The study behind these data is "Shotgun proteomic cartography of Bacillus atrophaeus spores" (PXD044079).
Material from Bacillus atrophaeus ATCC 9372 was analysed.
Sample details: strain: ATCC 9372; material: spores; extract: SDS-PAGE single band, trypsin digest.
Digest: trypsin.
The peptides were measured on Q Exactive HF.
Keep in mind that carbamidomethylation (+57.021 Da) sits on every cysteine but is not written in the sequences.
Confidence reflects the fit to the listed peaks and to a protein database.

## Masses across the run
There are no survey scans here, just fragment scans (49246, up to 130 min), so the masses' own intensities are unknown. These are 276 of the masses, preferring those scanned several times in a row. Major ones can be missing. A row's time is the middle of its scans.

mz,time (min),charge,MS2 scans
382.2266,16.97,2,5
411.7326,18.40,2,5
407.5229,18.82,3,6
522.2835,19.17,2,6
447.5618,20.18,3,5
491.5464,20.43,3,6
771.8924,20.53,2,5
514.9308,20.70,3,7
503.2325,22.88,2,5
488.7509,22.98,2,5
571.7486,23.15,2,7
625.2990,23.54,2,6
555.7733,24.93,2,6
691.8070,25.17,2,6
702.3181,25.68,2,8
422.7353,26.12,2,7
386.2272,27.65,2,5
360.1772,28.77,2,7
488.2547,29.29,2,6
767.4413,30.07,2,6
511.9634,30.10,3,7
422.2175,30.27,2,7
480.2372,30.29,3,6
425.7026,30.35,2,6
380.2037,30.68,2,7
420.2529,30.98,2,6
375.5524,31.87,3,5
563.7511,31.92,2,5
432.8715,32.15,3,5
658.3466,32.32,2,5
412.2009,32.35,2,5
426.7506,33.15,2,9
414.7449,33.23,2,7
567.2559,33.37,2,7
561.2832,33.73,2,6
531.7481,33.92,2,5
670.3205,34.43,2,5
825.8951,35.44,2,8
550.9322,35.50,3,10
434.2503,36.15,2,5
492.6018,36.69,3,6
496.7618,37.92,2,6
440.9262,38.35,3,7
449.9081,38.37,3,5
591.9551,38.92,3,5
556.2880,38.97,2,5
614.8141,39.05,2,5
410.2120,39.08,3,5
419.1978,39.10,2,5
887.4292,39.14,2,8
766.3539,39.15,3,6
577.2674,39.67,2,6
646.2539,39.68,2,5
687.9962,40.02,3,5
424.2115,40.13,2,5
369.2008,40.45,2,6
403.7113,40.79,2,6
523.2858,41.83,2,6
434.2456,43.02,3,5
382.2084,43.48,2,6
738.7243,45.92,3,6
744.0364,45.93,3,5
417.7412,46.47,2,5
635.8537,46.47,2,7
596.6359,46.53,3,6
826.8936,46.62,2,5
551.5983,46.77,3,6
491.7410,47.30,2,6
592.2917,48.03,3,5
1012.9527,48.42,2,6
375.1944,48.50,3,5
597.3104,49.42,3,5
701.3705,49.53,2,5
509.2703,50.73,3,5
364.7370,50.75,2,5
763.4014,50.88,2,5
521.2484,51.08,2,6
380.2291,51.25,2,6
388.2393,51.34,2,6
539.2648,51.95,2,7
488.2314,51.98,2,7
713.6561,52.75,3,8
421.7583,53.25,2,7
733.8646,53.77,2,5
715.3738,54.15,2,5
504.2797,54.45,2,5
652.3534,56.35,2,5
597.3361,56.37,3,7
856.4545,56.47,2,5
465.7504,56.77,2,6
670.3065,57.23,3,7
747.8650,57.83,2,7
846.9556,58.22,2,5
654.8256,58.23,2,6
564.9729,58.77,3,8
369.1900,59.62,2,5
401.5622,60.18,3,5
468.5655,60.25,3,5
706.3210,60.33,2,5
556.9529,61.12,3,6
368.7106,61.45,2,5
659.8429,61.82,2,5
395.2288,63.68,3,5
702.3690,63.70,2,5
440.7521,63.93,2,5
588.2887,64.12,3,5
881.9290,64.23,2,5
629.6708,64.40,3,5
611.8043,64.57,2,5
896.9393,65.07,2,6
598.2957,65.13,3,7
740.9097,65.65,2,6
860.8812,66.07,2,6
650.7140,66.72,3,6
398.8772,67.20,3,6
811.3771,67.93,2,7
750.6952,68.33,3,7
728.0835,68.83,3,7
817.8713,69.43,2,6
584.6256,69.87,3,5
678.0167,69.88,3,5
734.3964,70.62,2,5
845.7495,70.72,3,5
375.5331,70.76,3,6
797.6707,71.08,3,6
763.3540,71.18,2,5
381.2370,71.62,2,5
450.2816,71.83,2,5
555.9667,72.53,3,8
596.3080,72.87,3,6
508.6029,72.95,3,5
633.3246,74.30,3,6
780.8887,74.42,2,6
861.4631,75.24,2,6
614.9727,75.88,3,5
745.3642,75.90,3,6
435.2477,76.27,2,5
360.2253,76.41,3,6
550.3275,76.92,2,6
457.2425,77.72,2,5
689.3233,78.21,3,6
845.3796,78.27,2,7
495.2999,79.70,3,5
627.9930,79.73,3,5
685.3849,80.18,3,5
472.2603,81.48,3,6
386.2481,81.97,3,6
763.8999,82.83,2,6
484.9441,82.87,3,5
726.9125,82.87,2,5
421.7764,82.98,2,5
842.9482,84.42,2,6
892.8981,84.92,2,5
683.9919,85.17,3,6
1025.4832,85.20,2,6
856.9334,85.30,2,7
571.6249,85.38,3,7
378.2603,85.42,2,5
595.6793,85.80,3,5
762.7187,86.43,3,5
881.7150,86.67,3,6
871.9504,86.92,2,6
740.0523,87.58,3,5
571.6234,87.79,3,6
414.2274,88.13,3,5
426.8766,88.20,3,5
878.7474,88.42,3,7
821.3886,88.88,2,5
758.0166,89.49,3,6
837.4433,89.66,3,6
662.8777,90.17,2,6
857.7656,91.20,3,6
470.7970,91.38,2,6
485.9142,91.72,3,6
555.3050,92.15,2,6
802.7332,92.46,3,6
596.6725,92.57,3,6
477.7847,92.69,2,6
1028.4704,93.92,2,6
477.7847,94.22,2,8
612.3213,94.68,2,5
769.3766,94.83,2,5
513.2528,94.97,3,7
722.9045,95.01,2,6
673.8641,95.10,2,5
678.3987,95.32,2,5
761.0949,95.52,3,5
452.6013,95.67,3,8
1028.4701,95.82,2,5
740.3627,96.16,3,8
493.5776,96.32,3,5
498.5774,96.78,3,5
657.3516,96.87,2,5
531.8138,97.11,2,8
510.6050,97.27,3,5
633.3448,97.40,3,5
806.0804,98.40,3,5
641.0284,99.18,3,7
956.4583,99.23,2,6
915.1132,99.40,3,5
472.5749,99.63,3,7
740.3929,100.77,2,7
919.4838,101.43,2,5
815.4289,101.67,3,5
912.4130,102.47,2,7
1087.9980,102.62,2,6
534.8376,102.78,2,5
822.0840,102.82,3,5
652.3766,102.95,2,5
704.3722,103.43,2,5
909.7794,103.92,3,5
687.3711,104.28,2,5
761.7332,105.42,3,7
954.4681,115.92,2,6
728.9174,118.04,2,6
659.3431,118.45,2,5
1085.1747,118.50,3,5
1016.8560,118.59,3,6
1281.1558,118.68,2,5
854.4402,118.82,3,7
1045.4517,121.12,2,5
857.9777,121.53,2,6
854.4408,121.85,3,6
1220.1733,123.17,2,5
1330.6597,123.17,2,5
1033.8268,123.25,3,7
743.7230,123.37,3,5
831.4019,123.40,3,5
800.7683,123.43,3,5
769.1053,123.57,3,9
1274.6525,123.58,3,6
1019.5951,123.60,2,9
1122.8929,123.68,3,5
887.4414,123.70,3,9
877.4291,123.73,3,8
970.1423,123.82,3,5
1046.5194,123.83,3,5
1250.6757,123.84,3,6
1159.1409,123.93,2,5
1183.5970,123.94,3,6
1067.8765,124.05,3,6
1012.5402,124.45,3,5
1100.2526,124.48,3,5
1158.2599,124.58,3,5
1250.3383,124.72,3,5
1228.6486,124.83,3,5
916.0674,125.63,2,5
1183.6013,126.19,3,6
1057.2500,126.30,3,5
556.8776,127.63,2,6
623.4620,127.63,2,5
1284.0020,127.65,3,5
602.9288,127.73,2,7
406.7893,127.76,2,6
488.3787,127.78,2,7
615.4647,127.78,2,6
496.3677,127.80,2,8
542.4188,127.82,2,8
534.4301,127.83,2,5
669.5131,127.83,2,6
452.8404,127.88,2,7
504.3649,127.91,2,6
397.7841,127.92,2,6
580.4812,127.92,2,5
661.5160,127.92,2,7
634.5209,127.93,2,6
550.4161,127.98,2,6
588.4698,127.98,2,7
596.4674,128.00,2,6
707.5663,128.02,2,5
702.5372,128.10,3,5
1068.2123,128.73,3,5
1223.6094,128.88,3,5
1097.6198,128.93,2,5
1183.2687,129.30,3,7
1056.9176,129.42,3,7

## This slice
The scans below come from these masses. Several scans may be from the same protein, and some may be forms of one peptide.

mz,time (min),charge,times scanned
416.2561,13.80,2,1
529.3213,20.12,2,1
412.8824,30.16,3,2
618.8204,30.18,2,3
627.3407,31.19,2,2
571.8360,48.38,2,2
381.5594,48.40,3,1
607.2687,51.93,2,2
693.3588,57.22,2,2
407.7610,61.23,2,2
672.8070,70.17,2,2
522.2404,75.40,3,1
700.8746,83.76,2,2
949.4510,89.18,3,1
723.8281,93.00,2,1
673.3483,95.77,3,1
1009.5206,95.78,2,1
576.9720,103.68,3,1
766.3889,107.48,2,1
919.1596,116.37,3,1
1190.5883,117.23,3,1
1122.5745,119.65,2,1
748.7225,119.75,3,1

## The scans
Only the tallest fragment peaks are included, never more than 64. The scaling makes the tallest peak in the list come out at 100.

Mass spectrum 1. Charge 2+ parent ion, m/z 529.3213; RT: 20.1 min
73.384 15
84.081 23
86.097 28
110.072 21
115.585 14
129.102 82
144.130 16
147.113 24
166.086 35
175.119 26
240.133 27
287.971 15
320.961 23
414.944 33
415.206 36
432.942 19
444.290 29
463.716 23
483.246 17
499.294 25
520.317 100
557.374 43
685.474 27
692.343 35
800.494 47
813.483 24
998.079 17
Explained peaks: 175.119 is y1 +R, 444.290 is y4 +AVV, 557.374 is y5 +L, 685.474 is y6 +K, 800.494 is y7 +D, 240.133 is b2-H2O, 520.317 is p-H2O++, 84.081 is Imm-K-NH3, 86.097 is Imm-L/I
Best candidate: EKDKLAVVR 98%
From: GatB/YqeY domain-containing protein (BATR1942_11010, A0ABN3ZAZ7)

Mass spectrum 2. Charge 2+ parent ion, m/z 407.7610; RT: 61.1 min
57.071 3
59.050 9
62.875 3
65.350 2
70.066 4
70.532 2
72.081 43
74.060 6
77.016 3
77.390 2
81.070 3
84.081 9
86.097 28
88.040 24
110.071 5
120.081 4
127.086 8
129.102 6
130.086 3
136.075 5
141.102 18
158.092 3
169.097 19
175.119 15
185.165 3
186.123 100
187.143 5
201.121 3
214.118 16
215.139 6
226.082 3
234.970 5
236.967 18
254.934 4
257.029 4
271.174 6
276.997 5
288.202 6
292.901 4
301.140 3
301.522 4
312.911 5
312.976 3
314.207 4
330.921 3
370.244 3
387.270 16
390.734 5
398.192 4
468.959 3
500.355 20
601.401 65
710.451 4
Explained peaks: 175.119 is y1 +R, 288.202 is y2 +I, 387.270 is y3 +V, 500.355 is y4 +L, 601.401 is y5 +T, 214.118 is b2 +NV, 158.092 is y1-NH3, 271.174 is y2-NH3, 370.244 is y3-NH3, 186.123 is a2, 187.143 is internal-TL-CO, 215.139 is internal-TL, 314.207 is internal-VTL, 72.081 is Imm-V, 74.060 is Imm-T, 86.097 is Imm-L/I
Best candidate: NVTLVIR 99%
From: Inner spore coat protein (BATR1942_18400, A0ABM5M311)

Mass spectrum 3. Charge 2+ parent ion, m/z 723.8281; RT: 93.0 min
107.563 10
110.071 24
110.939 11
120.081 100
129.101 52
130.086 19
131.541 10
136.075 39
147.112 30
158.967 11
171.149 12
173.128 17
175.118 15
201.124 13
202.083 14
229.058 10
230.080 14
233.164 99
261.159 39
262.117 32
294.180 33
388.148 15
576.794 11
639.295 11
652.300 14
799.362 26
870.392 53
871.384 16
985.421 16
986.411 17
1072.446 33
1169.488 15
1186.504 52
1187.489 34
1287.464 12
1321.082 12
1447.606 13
Explained peaks: 147.112 is y1 +K, 294.180 is y2 +F, 652.300 is y5 +NED, 799.362 is y6 +F, 870.392 is y7 +A, 985.421 is y8 +D, 1072.446 is y9 +S, 1186.504 is y10 +N, 261.159 is b2 +IF, 129.101 is y1-H2O, 130.086 is y1-NH3, 1169.488 is y10-NH3, 233.164 is a2, 202.083 is internal-NS, 262.117 is internal-FN, 388.148 is internal-NSDA, 120.081 is Imm-F
Best candidate: IFNSDAFNEDFK 99%
From: Inner spore coat protein (BATR1942_18400, A0ABM5M311)

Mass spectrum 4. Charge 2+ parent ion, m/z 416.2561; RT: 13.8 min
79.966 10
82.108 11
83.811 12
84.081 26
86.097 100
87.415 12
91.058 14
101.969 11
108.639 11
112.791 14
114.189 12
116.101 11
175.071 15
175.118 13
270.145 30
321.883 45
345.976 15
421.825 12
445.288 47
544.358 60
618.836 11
Explained peaks: 175.118 is y1 +R, 445.288 is y4 +AAK, 544.358 is y5 +V, 175.071 is b2 +SS, 270.145 is b3-H2O, 84.081 is Imm-K-NH3, 86.097 is Imm-L/I
Best candidate: SSIVAAKR 99%
From: Inner spore coat protein (BATR1942_18400, A0ABM5M311)

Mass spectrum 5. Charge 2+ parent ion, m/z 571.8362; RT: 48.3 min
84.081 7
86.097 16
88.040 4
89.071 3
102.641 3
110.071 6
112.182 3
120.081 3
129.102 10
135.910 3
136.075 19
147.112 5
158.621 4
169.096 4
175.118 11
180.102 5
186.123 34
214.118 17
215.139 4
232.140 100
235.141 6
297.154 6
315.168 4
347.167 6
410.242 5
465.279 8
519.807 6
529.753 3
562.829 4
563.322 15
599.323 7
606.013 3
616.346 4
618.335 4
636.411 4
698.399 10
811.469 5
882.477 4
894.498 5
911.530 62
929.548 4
Compared with scan 2, this peptide measures about 328.15 Da heavier. Shared peaks include scan 2's b2 and y1. Shifted by that mass: that scan's y2 to 616.346 (y5 here), y5 to 929.548 (y8 here).
Explained peaks: 175.118 is y1 +R, 232.140 is y2 +G, 347.167 is y3 +D, 616.346 is y5 +IR, 929.548 is y8 +TLV, 465.279 is y8++, 214.118 is b2 +NV, 315.168 is b3 +T, 911.530 is b8, 599.323 is y5-NH3, 698.399 is y6-NH3, 297.154 is b3-H2O, 410.242 is b4-H2O, 894.498 is b8-NH3, 186.123 is a2, 562.829 is p-H2O++, 563.322 is p-NH3++, 215.139 is internal-TL, 86.097 is Imm-L/I, 88.040 is Imm-D
Best candidate: NVTLVIRDGR 99%
From: Inner spore coat protein (BATR1942_18400, A0ABM5M311)

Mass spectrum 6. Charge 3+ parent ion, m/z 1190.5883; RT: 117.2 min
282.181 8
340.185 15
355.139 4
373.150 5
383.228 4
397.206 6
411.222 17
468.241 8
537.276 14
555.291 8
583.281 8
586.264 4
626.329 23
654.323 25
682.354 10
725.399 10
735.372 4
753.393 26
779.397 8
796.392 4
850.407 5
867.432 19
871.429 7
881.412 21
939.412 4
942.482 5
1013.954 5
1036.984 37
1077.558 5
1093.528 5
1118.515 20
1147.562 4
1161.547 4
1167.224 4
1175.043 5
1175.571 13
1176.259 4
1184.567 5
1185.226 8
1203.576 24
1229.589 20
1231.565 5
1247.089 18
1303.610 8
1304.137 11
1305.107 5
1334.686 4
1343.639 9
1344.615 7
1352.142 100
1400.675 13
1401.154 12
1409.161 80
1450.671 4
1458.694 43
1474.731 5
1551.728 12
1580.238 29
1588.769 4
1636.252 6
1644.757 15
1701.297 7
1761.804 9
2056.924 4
Explained peaks: 537.276 is y4, 779.397 is y6 +LE, 1229.589 is y10, 1344.615 is y11 +D, 1761.804 is y14 +FNR, 881.412 is y14++, 1036.984 is y17++ +PVD, 1118.515 is y18++ +Y, 1175.043 is y19++ +L, 1203.576 is y20++ +G, 1247.089 is y21++ +S, 1303.610 is y22++ +L, 1352.142 is y23++ +P, 1409.161 is y24++ +N, 1458.694 is y25++ +V, 1551.728 is y26++ +W, 1580.238 is y27++ +G, 1644.757 is y28++ +E, 1701.297 is y29++ +I, 282.181 is b3 +API, 411.222 is b4 +E, 468.241 is b5 +G, 654.323 is b6 +W, 753.393 is b7 +V, 867.432 is b8 +N, 1077.558 is b10 +PL, 1334.686 is b13 +SGL, 1343.639 is y23-NH3++, 1400.675 is y24-NH3++, 1636.252 is y28-NH3++, 735.372 is b7-H2O, 850.407 is b8-NH3, 1147.562 is b11-NH3, 383.228 is a4, 1184.567 is p-H2O+++, 340.185 is internal-PIE, 355.139 is internal-EGW-H2O, 373.150 is internal-EGW, 397.206 is internal-PIEG, 583.281 is internal-PIEGW, 682.354 is internal-PIEGWV
Best candidate: APIEGWVNPLSGLYPVDFNRDGTYELEAYQR 98%
From: Inner spore coat protein (BATR1942_18400, A0ABM5M311)

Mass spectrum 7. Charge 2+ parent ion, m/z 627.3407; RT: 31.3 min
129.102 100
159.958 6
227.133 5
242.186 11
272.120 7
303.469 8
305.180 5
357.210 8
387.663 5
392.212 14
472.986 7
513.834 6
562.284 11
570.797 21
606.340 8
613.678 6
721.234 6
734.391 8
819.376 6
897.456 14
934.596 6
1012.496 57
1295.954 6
Explained peaks: 305.180 is y3 +GTK, 392.212 is y4 +S, 606.340 is y6 +TI, 734.391 is y7 +Q, 897.456 is y8 +Y, 1012.496 is y9 +D, 570.797 is y10++ +K, 242.186 is b2 +LK, 357.210 is b3 +D, 129.102 is y1-H2O, 562.284 is y10-NH3++
Best candidate: LKDYQTISGTK 99%
From: serine-type D-Ala-D-Ala carboxypeptidase (BATR1942_09475, A0ABM5LY36)

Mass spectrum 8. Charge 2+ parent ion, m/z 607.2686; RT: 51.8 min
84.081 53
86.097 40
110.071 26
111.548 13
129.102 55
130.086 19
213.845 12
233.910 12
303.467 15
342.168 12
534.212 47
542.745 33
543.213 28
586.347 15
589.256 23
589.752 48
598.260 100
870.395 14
Explained peaks: no ion series assigned
Best candidate: unassigned

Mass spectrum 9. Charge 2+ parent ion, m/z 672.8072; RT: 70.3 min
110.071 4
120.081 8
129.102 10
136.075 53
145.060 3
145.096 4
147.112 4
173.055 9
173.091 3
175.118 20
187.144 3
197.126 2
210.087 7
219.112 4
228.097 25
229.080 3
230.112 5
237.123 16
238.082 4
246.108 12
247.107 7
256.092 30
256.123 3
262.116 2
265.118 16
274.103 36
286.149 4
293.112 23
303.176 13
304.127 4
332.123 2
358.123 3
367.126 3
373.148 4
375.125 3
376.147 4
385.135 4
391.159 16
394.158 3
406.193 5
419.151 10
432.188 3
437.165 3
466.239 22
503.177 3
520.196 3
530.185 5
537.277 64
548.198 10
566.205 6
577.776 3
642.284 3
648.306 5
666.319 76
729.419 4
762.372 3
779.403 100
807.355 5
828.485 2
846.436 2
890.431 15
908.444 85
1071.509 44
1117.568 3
Explained peaks: 175.118 is y1 +R, 303.176 is y2 +Q, 466.239 is y3 +Y, 537.277 is y4 +A, 666.319 is y5 +E, 779.403 is y6 +L, 908.444 is y7 +E, 1071.509 is y8 +Y, 173.055 is b2 +DG, 274.103 is b3 +T, 437.165 is b4 +Y, 566.205 is b5 +E, 286.149 is y2-NH3, 648.306 is y5-H2O, 762.372 is y6-NH3, 890.431 is y7-H2O, 577.776 is y9-H2O++, 256.092 is b3-H2O, 419.151 is b4-H2O, 548.198 is b5-H2O, 145.060 is a2, 246.108 is a3, 237.123 is internal-TY-CO, 247.107 is internal-TY-H2O, 265.118 is internal-TY, 293.112 is internal-YE, 376.147 is internal-TYE-H2O, 394.158 is internal-TYE, 406.193 is internal-YEL, 136.075 is Imm-Y
Best candidate: DGTYELEAYQR 99%
From: Inner spore coat protein (BATR1942_18400, A0ABM5M311)

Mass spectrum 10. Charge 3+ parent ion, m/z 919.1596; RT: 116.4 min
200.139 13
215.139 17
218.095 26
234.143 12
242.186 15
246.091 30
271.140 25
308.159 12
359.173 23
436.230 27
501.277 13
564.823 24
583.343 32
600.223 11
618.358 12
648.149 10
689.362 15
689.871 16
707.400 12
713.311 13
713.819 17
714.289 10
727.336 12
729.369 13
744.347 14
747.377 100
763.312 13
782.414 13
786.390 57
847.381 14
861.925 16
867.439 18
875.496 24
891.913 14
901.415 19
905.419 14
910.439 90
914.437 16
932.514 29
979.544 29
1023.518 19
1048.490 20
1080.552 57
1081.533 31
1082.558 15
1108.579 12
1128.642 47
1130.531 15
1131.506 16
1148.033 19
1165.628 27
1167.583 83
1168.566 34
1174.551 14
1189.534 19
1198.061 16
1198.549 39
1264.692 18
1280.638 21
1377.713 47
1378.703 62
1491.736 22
Explained peaks: 436.230 is y3 +FNR, 747.377 is y6 +PVD, 910.439 is y7 +Y, 1023.518 is y8 +L, 1080.552 is y9 +G, 1167.583 is y10 +S, 1280.638 is y11 +L, 1377.713 is y12 +P, 689.362 is y12++, 1491.736 is y13 +N, 271.140 is b3 +NGV, 979.544 is b10, 1165.628 is b11 +W, 1264.692 is b12 +V, 689.871 is b13++ +N, 729.369 is y6-H2O
Best candidate: NGVLKAPIEGWVNPLSGLYPVDFNR 99%
From: Inner spore coat protein (BATR1942_18400, A0ABM5M311)

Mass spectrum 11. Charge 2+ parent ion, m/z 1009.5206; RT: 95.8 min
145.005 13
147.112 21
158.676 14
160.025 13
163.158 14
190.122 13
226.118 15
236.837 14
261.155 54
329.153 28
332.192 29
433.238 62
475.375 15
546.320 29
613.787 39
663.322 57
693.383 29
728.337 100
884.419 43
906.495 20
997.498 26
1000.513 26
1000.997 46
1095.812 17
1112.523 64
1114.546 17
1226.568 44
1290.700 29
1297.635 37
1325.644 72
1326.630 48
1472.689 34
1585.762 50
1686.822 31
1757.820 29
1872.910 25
Explained peaks: 147.112 is y1 +K, 261.155 is y2 +N, 332.192 is y3 +A, 433.238 is y4 +T, 546.320 is y5 +L, 693.383 is y6 +F, 906.495 is y8 +NV, 1290.700 is y12, 329.153 is b3 +RGD, 728.337 is b7, 884.419 is b9 +GV, 997.498 is b10 +I, 1112.523 is b11 +D, 1226.568 is b12 +N, 613.787 is b12++, 1325.644 is b13 +V, 663.322 is b13++, 1472.689 is b14 +F, 1585.762 is b15 +L, 1686.822 is b16 +T, 1297.635 is a13, 1000.513 is p-H2O++, 1000.997 is p-NH3++
Best candidate: RGDINGDGVIDNVFLTANK 99%
From: Inner spore coat protein (BATR1942_18400, A0ABM5M311)

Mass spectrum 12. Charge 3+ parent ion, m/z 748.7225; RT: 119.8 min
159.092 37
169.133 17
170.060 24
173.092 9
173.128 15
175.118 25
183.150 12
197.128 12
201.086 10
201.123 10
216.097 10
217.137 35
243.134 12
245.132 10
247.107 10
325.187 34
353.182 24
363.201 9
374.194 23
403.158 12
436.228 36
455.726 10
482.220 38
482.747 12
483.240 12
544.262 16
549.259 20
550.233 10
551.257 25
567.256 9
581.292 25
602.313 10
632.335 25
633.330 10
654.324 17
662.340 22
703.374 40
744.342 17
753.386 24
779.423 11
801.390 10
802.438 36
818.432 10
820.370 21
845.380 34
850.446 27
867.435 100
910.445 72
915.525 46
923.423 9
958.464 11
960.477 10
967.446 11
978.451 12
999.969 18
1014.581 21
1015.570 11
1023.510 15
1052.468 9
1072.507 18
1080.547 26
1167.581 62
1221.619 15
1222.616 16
Relative to scan 10, this peptide measures about 511.31 Da lighter. Shared peaks include scan 10's y3, y7, y8, y9 and y10. Shifted by that mass: that scan's b11 to 654.324 (b6 here), b12 to 753.386 (b7 here).
Explained peaks: 175.118 is y1 +R, 436.228 is y3 +FN, 551.257 is y4 +D, 374.194 is y6++ +PV, 910.445 is y7 +Y, 455.726 is y7++, 1023.510 is y8 +L, 1080.547 is y9 +G, 1167.581 is y10 +S, 654.324 is b6, 753.386 is b7 +V, 867.435 is b8 +N, 1221.619 is b12, 632.335 is y11-NH3++, 325.187 is internal-NPL, 159.092 is Imm-W, 1222.616 is b12 isotope
Best candidate: APIEGWVNPLSGLYPVDFNR 99%
From: Inner spore coat protein (BATR1942_18400, A0ABM5M311)

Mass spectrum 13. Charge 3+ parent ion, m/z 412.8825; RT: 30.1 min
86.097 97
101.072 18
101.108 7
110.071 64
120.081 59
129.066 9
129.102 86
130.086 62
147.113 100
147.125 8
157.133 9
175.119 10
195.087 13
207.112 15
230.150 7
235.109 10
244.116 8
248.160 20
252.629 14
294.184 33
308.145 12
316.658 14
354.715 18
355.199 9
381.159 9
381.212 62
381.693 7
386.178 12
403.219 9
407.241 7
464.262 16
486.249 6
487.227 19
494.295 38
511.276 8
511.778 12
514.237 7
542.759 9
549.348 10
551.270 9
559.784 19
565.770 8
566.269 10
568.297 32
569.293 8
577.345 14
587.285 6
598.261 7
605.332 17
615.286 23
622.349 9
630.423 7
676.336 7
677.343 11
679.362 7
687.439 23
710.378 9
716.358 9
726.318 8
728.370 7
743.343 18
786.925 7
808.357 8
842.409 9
Explained peaks: 147.113 is y1 +K, 294.184 is y2 +F, 381.212 is y3 +S, 494.295 is y4 +I, 622.349 is y5 +Q, 511.276 is y8++ +RDQ, 568.297 is y9++ +N, 487.227 is b4, 244.116 is b4++, 615.286 is b5 +Q, 308.145 is b5++, 743.343 is b6 +Q, 129.102 is y1-H2O, 130.086 is y1-NH3, 605.332 is y5-NH3, 559.784 is y9-NH3++, 235.109 is b4-H2O++, 598.261 is b5-NH3, 726.318 is b6-NH3, 587.285 is a5, 386.178 is internal-NRD, 514.237 is internal-NRDQ, 86.097 is Imm-L/I, 101.072 is Imm-Q, 101.108 is Imm-K, 120.081 is Imm-F
Best candidate: TNRDQQISFK 99%
From: Inner spore coat protein (BATR1942_18400, A0ABM5M311)

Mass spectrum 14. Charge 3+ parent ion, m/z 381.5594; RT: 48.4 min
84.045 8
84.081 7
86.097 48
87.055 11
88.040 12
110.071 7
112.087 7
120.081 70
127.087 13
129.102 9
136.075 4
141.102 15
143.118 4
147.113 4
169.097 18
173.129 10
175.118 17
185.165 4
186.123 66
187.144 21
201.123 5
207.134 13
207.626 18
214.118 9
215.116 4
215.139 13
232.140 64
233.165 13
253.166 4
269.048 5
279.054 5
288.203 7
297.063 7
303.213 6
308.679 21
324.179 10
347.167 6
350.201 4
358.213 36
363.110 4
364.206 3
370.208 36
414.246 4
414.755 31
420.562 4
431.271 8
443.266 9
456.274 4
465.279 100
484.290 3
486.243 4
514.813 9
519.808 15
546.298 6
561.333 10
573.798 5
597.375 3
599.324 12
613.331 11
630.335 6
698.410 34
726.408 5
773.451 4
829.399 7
Same neutral mass as scan 5, at another charge and at about the same time. Shared peaks include that scan's b2, y1, y2, y3 and y8++.
Explained peaks: 175.118 is y1 +R, 232.140 is y2 +G, 347.167 is y3 +D, 308.679 is y5++ +IR, 358.213 is y6++ +V, 414.755 is y7++ +L, 465.279 is y8++ +T, 514.813 is y9++ +V, 214.118 is b2 +NV, 215.116 is y2-NH3, 486.243 is y4-NH3, 599.324 is y5-NH3, 87.055 is a1, 186.123 is a2, 173.129 is internal-VT-CO, 187.144 is internal-TL-CO, 201.123 is internal-VT, 215.139 is internal-TL, 484.290 is internal-VIRD, 86.097 is Imm-L/I, 88.040 is Imm-D, 112.087 is Imm-R-NH3
Best candidate: NVTLVIRDGR 99%
From: Inner spore coat protein (BATR1942_18400, A0ABM5M311)

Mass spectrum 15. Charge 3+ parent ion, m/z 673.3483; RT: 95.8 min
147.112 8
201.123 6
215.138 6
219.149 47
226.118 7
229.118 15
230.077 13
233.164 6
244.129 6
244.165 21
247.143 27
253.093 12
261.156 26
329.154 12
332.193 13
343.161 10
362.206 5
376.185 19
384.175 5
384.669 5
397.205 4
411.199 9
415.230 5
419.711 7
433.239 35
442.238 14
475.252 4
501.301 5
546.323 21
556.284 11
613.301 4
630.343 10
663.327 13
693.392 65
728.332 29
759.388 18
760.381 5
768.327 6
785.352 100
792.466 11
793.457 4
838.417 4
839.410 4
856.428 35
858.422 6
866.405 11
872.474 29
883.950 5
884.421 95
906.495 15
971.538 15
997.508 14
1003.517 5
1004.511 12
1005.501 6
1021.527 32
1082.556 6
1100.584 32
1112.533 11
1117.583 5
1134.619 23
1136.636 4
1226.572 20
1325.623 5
Same neutral mass as scan 11, at another charge and at about the same time. Recurring here: scan 11's b13++, y1, y2, y3, y4, y5, y6 and y8.
Explained peaks: 147.112 is y1 +K, 261.156 is y2 +N, 332.193 is y3 +A, 433.239 is y4 +T, 546.323 is y5 +L, 693.392 is y6 +F, 792.466 is y7 +V, 906.495 is y8 +N, 1021.527 is y9 +D, 1134.619 is y10 +I, 329.154 is b3 +RGD, 442.238 is b4 +I, 556.284 is b5 +N, 613.301 is b6 +G, 728.332 is b7 +D, 785.352 is b8 +G, 884.421 is b9 +V, 997.508 is b10 +I, 1112.533 is b11 +D, 1226.572 is b12 +N, 1325.623 is b13 +V, 663.327 is b13++, 244.129 is y2-NH3, 415.230 is y4-H2O, 1003.517 is y9-H2O, 1004.511 is y9-NH3, 1117.583 is y10-NH3, 768.327 is b8-NH3, 384.175 is b8-H2O++, 384.669 is b8-NH3++, 866.405 is b9-H2O, 856.428 is a9, 201.123 is internal-DI-CO, 215.138 is internal-LT, 229.118 is internal-DI, 230.077 is internal-DN, 343.161 is internal-DIN, 362.206 is internal-FLT
Best candidate: RGDINGDGVIDNVFLTANK 99%
From: Inner spore coat protein (BATR1942_18400, A0ABM5M311)
Likely interfering peptide: FVEVLEESGLPK (2+, m/z 673.86): 244.165 is y2, 247.143 is b2, 376.185 is b3, 475.252 is b4, 501.301 is y5, 630.343 is y6, 759.388 is y7, 872.474 is y8, 971.538 is y9, 1100.584 is y10

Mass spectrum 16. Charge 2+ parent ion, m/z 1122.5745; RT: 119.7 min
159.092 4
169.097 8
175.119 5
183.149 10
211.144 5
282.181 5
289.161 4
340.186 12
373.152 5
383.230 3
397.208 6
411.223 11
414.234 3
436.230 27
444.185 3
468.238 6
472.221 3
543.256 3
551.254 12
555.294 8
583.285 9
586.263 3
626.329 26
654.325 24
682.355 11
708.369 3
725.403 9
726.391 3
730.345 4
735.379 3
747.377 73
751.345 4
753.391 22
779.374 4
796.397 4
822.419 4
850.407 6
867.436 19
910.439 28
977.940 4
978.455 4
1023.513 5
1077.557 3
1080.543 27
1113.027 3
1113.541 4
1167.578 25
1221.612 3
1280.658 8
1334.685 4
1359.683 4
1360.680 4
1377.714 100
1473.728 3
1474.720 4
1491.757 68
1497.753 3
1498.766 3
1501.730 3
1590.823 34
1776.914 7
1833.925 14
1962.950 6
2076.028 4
Same neutral mass as scan 12, at another charge and at about the same time. The peaks in common include that scan's b12, y1, y3, y4, y7, y8, y9 and y10.
Explained peaks: 175.119 is y1 +R, 289.161 is y2 +N, 436.230 is y3 +F, 551.254 is y4 +D, 747.377 is y6 +PV, 910.439 is y7 +Y, 1023.513 is y8 +L, 1080.543 is y9 +G, 1167.578 is y10 +S, 1280.658 is y11 +L, 1377.714 is y12 +P, 1491.757 is y13 +N, 1590.823 is y14 +V, 1776.914 is y15 +W, 1833.925 is y16 +G, 1962.950 is y17 +E, 2076.028 is y18 +I, 169.097 is b2 +AP, 282.181 is b3 +I, 411.223 is b4 +E, 468.238 is b5 +G, 654.325 is b6 +W, 753.391 is b7 +V, 867.436 is b8 +N, 1221.612 is b12, 1497.753 is b14 +LY, 730.345 is y6-NH3, 1360.680 is y12-NH3, 1473.728 is y13-H2O, 1474.720 is y13-NH3, 735.379 is b7-H2O, 850.407 is b8-NH3, 383.230 is a4, 626.329 is a6, 183.149 is internal-PI-CO, 211.144 is internal-PI, 340.186 is internal-PIE, 373.152 is internal-EGW, 397.208 is internal-PIEG, 472.221 is internal-EGWV, 583.285 is internal-PIEGW, 682.355 is internal-PIEGWV, 159.092 is Imm-W, 1498.766 is b14 isotope
Best candidate: APIEGWVNPLSGLYPVDFNR 99%
From: Inner spore coat protein (BATR1942_18400, A0ABM5M311)

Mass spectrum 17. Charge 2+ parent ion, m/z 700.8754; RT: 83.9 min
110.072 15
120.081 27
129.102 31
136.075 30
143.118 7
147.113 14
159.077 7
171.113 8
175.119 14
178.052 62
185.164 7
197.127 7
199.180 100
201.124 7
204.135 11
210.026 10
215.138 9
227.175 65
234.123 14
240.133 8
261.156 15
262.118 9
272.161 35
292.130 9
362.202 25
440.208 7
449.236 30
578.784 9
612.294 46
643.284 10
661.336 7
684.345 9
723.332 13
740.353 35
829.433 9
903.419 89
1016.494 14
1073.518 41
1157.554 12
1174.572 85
Explained peaks: 147.113 is y1 +K, 204.135 is y2 +G, 261.156 is y3 +G, 362.202 is y4 +T, 449.236 is y5 +S, 612.294 is y6 +Y, 740.353 is y7 +Q, 903.419 is y8 +Y, 1016.494 is y9 +L, 1073.518 is y10 +G, 1174.572 is y11 +T, 227.175 is b2 +LL, 129.102 is y1-H2O, 723.332 is y7-NH3, 1157.554 is y11-NH3, 578.784 is y11-H2O++, 199.180 is a2, 143.118 is internal-GL-CO, 159.077 is internal-TG, 171.113 is internal-GL, 197.127 is internal-LT-H2O, 215.138 is internal-LT, 272.161 is internal-LTG, 292.130 is internal-YQ, 136.075 is Imm-Y
Best candidate: LLTGLYQYSTGGK 99%
From: serine-type D-Ala-D-Ala carboxypeptidase (BATR1942_09475, A0ABM5LY36)

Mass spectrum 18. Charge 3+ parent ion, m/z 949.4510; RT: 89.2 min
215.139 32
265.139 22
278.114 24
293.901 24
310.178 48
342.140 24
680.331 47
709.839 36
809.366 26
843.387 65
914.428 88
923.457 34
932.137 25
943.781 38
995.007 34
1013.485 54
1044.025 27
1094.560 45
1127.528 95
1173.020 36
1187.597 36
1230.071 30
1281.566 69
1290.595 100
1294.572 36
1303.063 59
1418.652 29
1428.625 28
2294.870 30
Explained peaks: 310.178 is y2 +YK, 680.331 is y5 +QNQ, 843.387 is y6 +Y, 914.428 is y7 +A, 1013.485 is y8 +V, 1127.528 is y9 +N, 1290.595 is y10 +Y, 709.839 is y11++ +K, 1303.063 is y21++, 923.457 is b8, 1281.566 is b11 +NED, 1428.625 is b12 +F, 1294.572 is y21-NH3++, 943.781 is p-NH3+++
Best candidate: KIFNSDAFNEDFKYNVAYQNQYK 99%
From: Inner spore coat protein (BATR1942_18400, A0ABM5M311)

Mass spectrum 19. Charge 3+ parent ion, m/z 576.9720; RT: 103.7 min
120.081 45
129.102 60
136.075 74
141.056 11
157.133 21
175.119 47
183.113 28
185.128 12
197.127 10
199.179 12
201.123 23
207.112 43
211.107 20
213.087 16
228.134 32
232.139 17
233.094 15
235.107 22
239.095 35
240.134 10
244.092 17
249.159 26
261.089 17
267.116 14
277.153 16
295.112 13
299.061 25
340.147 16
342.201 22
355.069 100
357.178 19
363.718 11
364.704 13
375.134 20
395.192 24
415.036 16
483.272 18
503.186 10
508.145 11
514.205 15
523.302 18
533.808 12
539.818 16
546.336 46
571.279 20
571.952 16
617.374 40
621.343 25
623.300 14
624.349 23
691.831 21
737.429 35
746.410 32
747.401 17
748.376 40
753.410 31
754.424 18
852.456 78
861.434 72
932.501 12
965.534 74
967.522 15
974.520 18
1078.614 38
Explained peaks: 175.119 is y1 +R, 232.139 is y2 +G, 523.302 is y4 +YK, 624.349 is y5 +T, 737.429 is y6 +L, 852.456 is y7 +D, 965.534 is y8 +L, 483.272 is y8++, 1078.614 is y9 +I, 539.818 is y9++, 621.343 is y10++ +Y, 228.134 is b2 +LN, 357.178 is b3 +E, 211.107 is b2-NH3, 340.147 is b3-NH3, 342.201 is internal-ILD, 375.134 is internal-NEM, 136.075 is Imm-Y
Best candidate: LNEMYILDLTYKGR 99%
From: Inner spore coat protein (BATR1942_18400, A0ABM5M311)

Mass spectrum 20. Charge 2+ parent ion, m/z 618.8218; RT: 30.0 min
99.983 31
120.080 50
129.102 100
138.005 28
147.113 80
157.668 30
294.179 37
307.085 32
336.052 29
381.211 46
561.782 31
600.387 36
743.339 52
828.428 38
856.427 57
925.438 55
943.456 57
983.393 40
Same neutral mass as scan 13, at another charge and at about the same time. The peaks in common include scan 13's b6, y1, y2 and y3.
Explained peaks: 147.113 is y1 +K, 294.179 is y2 +F, 381.211 is y3 +S, 743.339 is b6, 856.427 is b7 +I, 943.456 is b8 +S, 129.102 is y1-H2O, 925.438 is b8-H2O, 828.428 is a7, 120.080 is Imm-F
Best candidate: TNRDQQISFK 90%
From: Inner spore coat protein (BATR1942_18400, A0ABM5M311)

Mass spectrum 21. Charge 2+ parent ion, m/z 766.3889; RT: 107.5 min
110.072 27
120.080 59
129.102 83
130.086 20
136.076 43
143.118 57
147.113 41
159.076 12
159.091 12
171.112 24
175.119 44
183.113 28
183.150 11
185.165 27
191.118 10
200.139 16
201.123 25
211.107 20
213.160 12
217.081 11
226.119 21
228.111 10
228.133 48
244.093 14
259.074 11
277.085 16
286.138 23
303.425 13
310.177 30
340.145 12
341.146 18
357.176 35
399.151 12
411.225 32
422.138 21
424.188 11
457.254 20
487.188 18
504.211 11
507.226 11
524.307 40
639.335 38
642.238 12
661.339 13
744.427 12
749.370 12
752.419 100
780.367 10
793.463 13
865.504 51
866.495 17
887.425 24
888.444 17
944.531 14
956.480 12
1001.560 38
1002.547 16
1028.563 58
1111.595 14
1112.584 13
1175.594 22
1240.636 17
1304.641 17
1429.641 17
Explained peaks: 147.113 is y1 +K, 310.177 is y2 +Y, 411.225 is y3 +T, 524.307 is y4 +L, 639.335 is y5 +D, 752.419 is y6 +L, 865.504 is y7 +I, 1028.563 is y8 +Y, 1175.594 is y9 +M[+15.9949], 1304.641 is y10 +E, 228.133 is b2 +LN, 357.176 is b3 +E, 504.211 is b4 +M[+15.9949], 780.367 is b6 +YI, 129.102 is y1-H2O, 130.086 is y1-NH3, 1111.595 is y9-CH4SO, 211.107 is b2-NH3, 340.145 is b3-NH3, 487.188 is b4-NH3, 200.139 is a2, 244.093 is internal-NE, 259.074 is internal-EM[+15.9949]-H2O, 277.085 is internal-EM[+15.9949], 424.188 is internal-M[+15.9949]YI, 136.076 is Imm-Y
Best candidate: LNEM[+15.9949]YILDLTYK 99%
From: Inner spore coat protein (BATR1942_18400, A0ABM5M311)

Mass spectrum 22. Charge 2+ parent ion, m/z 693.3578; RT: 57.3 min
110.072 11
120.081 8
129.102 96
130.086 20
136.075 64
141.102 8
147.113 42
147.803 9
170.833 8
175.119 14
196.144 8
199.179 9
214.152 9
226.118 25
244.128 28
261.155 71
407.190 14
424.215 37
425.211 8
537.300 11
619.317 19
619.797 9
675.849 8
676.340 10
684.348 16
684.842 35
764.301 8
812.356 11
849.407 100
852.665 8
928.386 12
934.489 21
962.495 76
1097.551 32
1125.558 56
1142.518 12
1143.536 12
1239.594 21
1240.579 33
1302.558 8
Explained peaks: 147.113 is y1 +K, 261.155 is y2 +N, 424.215 is y3 +Y, 537.300 is y4 +I, 619.317 is b5, 849.407 is b7 +TE, 425.211 is b7++, 962.495 is b8 +I, 1125.558 is b9 +Y, 1239.594 is b10 +N, 129.102 is y1-H2O, 130.086 is y1-NH3, 244.128 is y2-NH3, 407.190 is y3-NH3, 684.348 is p-H2O++, 684.842 is p-NH3++, 136.075 is Imm-Y
Best candidate: GREYLTEIYNK 99%
From: Inner spore coat protein (BATR1942_18400, A0ABM5M311)

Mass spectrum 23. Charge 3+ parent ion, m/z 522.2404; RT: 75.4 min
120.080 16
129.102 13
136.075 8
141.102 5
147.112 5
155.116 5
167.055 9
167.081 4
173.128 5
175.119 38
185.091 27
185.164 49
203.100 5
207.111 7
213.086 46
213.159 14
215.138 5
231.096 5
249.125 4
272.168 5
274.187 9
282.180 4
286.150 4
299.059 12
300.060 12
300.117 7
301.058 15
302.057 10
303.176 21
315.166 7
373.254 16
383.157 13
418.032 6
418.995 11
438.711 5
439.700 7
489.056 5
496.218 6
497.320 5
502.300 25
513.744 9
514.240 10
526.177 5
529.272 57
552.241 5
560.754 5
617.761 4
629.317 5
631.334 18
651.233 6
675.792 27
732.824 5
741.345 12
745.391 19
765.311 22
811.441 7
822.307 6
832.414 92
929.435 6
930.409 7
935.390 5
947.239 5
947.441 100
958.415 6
Explained peaks: no ion series assigned
Best candidate: no peptide assigned

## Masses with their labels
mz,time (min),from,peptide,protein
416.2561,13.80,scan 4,SSIVAAKR,Inner spore coat protein (A0ABM5M311)
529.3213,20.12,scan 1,EKDKLAVVR,GatB/YqeY domain-containing protein (A0ABN3ZAZ7)
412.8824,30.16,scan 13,TNRDQQISFK,Inner spore coat protein (A0ABM5M311)
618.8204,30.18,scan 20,TNRDQQISFK,Inner spore coat protein (A0ABM5M311)
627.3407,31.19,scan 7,LKDYQTISGTK,serine-type D-Ala-D-Ala carboxypeptidase (A0ABM5LY36)
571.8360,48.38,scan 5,NVTLVIRDGR,Inner spore coat protein (A0ABM5M311)
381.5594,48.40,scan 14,NVTLVIRDGR,Inner spore coat protein (A0ABM5M311)
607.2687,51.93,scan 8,not assigned,-
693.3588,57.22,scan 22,GREYLTEIYNK,Inner spore coat protein (A0ABM5M311)
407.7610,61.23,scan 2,NVTLVIR,Inner spore coat protein (A0ABM5M311)
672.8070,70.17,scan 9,DGTYELEAYQR,Inner spore coat protein (A0ABM5M311)
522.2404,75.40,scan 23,not assigned,-
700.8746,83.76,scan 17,LLTGLYQYSTGGK,serine-type D-Ala-D-Ala carboxypeptidase (A0ABM5LY36)
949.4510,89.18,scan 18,KIFNSDAFNEDFKYNVAYQNQYK,Inner spore coat protein (A0ABM5M311)
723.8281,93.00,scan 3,IFNSDAFNEDFK,Inner spore coat protein (A0ABM5M311)
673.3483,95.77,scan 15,RGDINGDGVIDNVFLTANK,Inner spore coat protein (A0ABM5M311)
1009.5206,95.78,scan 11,RGDINGDGVIDNVFLTANK,Inner spore coat protein (A0ABM5M311)
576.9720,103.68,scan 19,LNEMYILDLTYKGR,Inner spore coat protein (A0ABM5M311)
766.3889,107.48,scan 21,LNEM[+15.9949]YILDLTYK,Inner spore coat protein (A0ABM5M311)
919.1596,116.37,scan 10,NGVLKAPIEGWVNPLSGLYPVDFNR,Inner spore coat protein (A0ABM5M311)
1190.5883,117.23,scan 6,APIEGWVNPLSGLYPVDFNRDGTYELEAYQR,Inner spore coat protein (A0ABM5M311)
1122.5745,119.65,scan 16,APIEGWVNPLSGLYPVDFNR,Inner spore coat protein (A0ABM5M311)
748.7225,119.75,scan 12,APIEGWVNPLSGLYPVDFNR,Inner spore coat protein (A0ABM5M311)

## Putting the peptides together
- Scans 2, 3, 4, 5, 6, 9, 10, 11, 12, 13, 14, 15, 16, 18, 19, 20, 21 and 22: 14 peptides of Inner spore coat protein (BATR1942_18400, A0ABM5M311). These scans cover residues 72-97, 106-125, 174-196 and 204-262 of its 301 residues.
- Scans 7 and 17: 2 peptides of serine-type D-Ala-D-Ala carboxypeptidase (BATR1942_09475, A0ABM5LY36). These scans cover residues 182-192 and 209-221 of its 383 residues.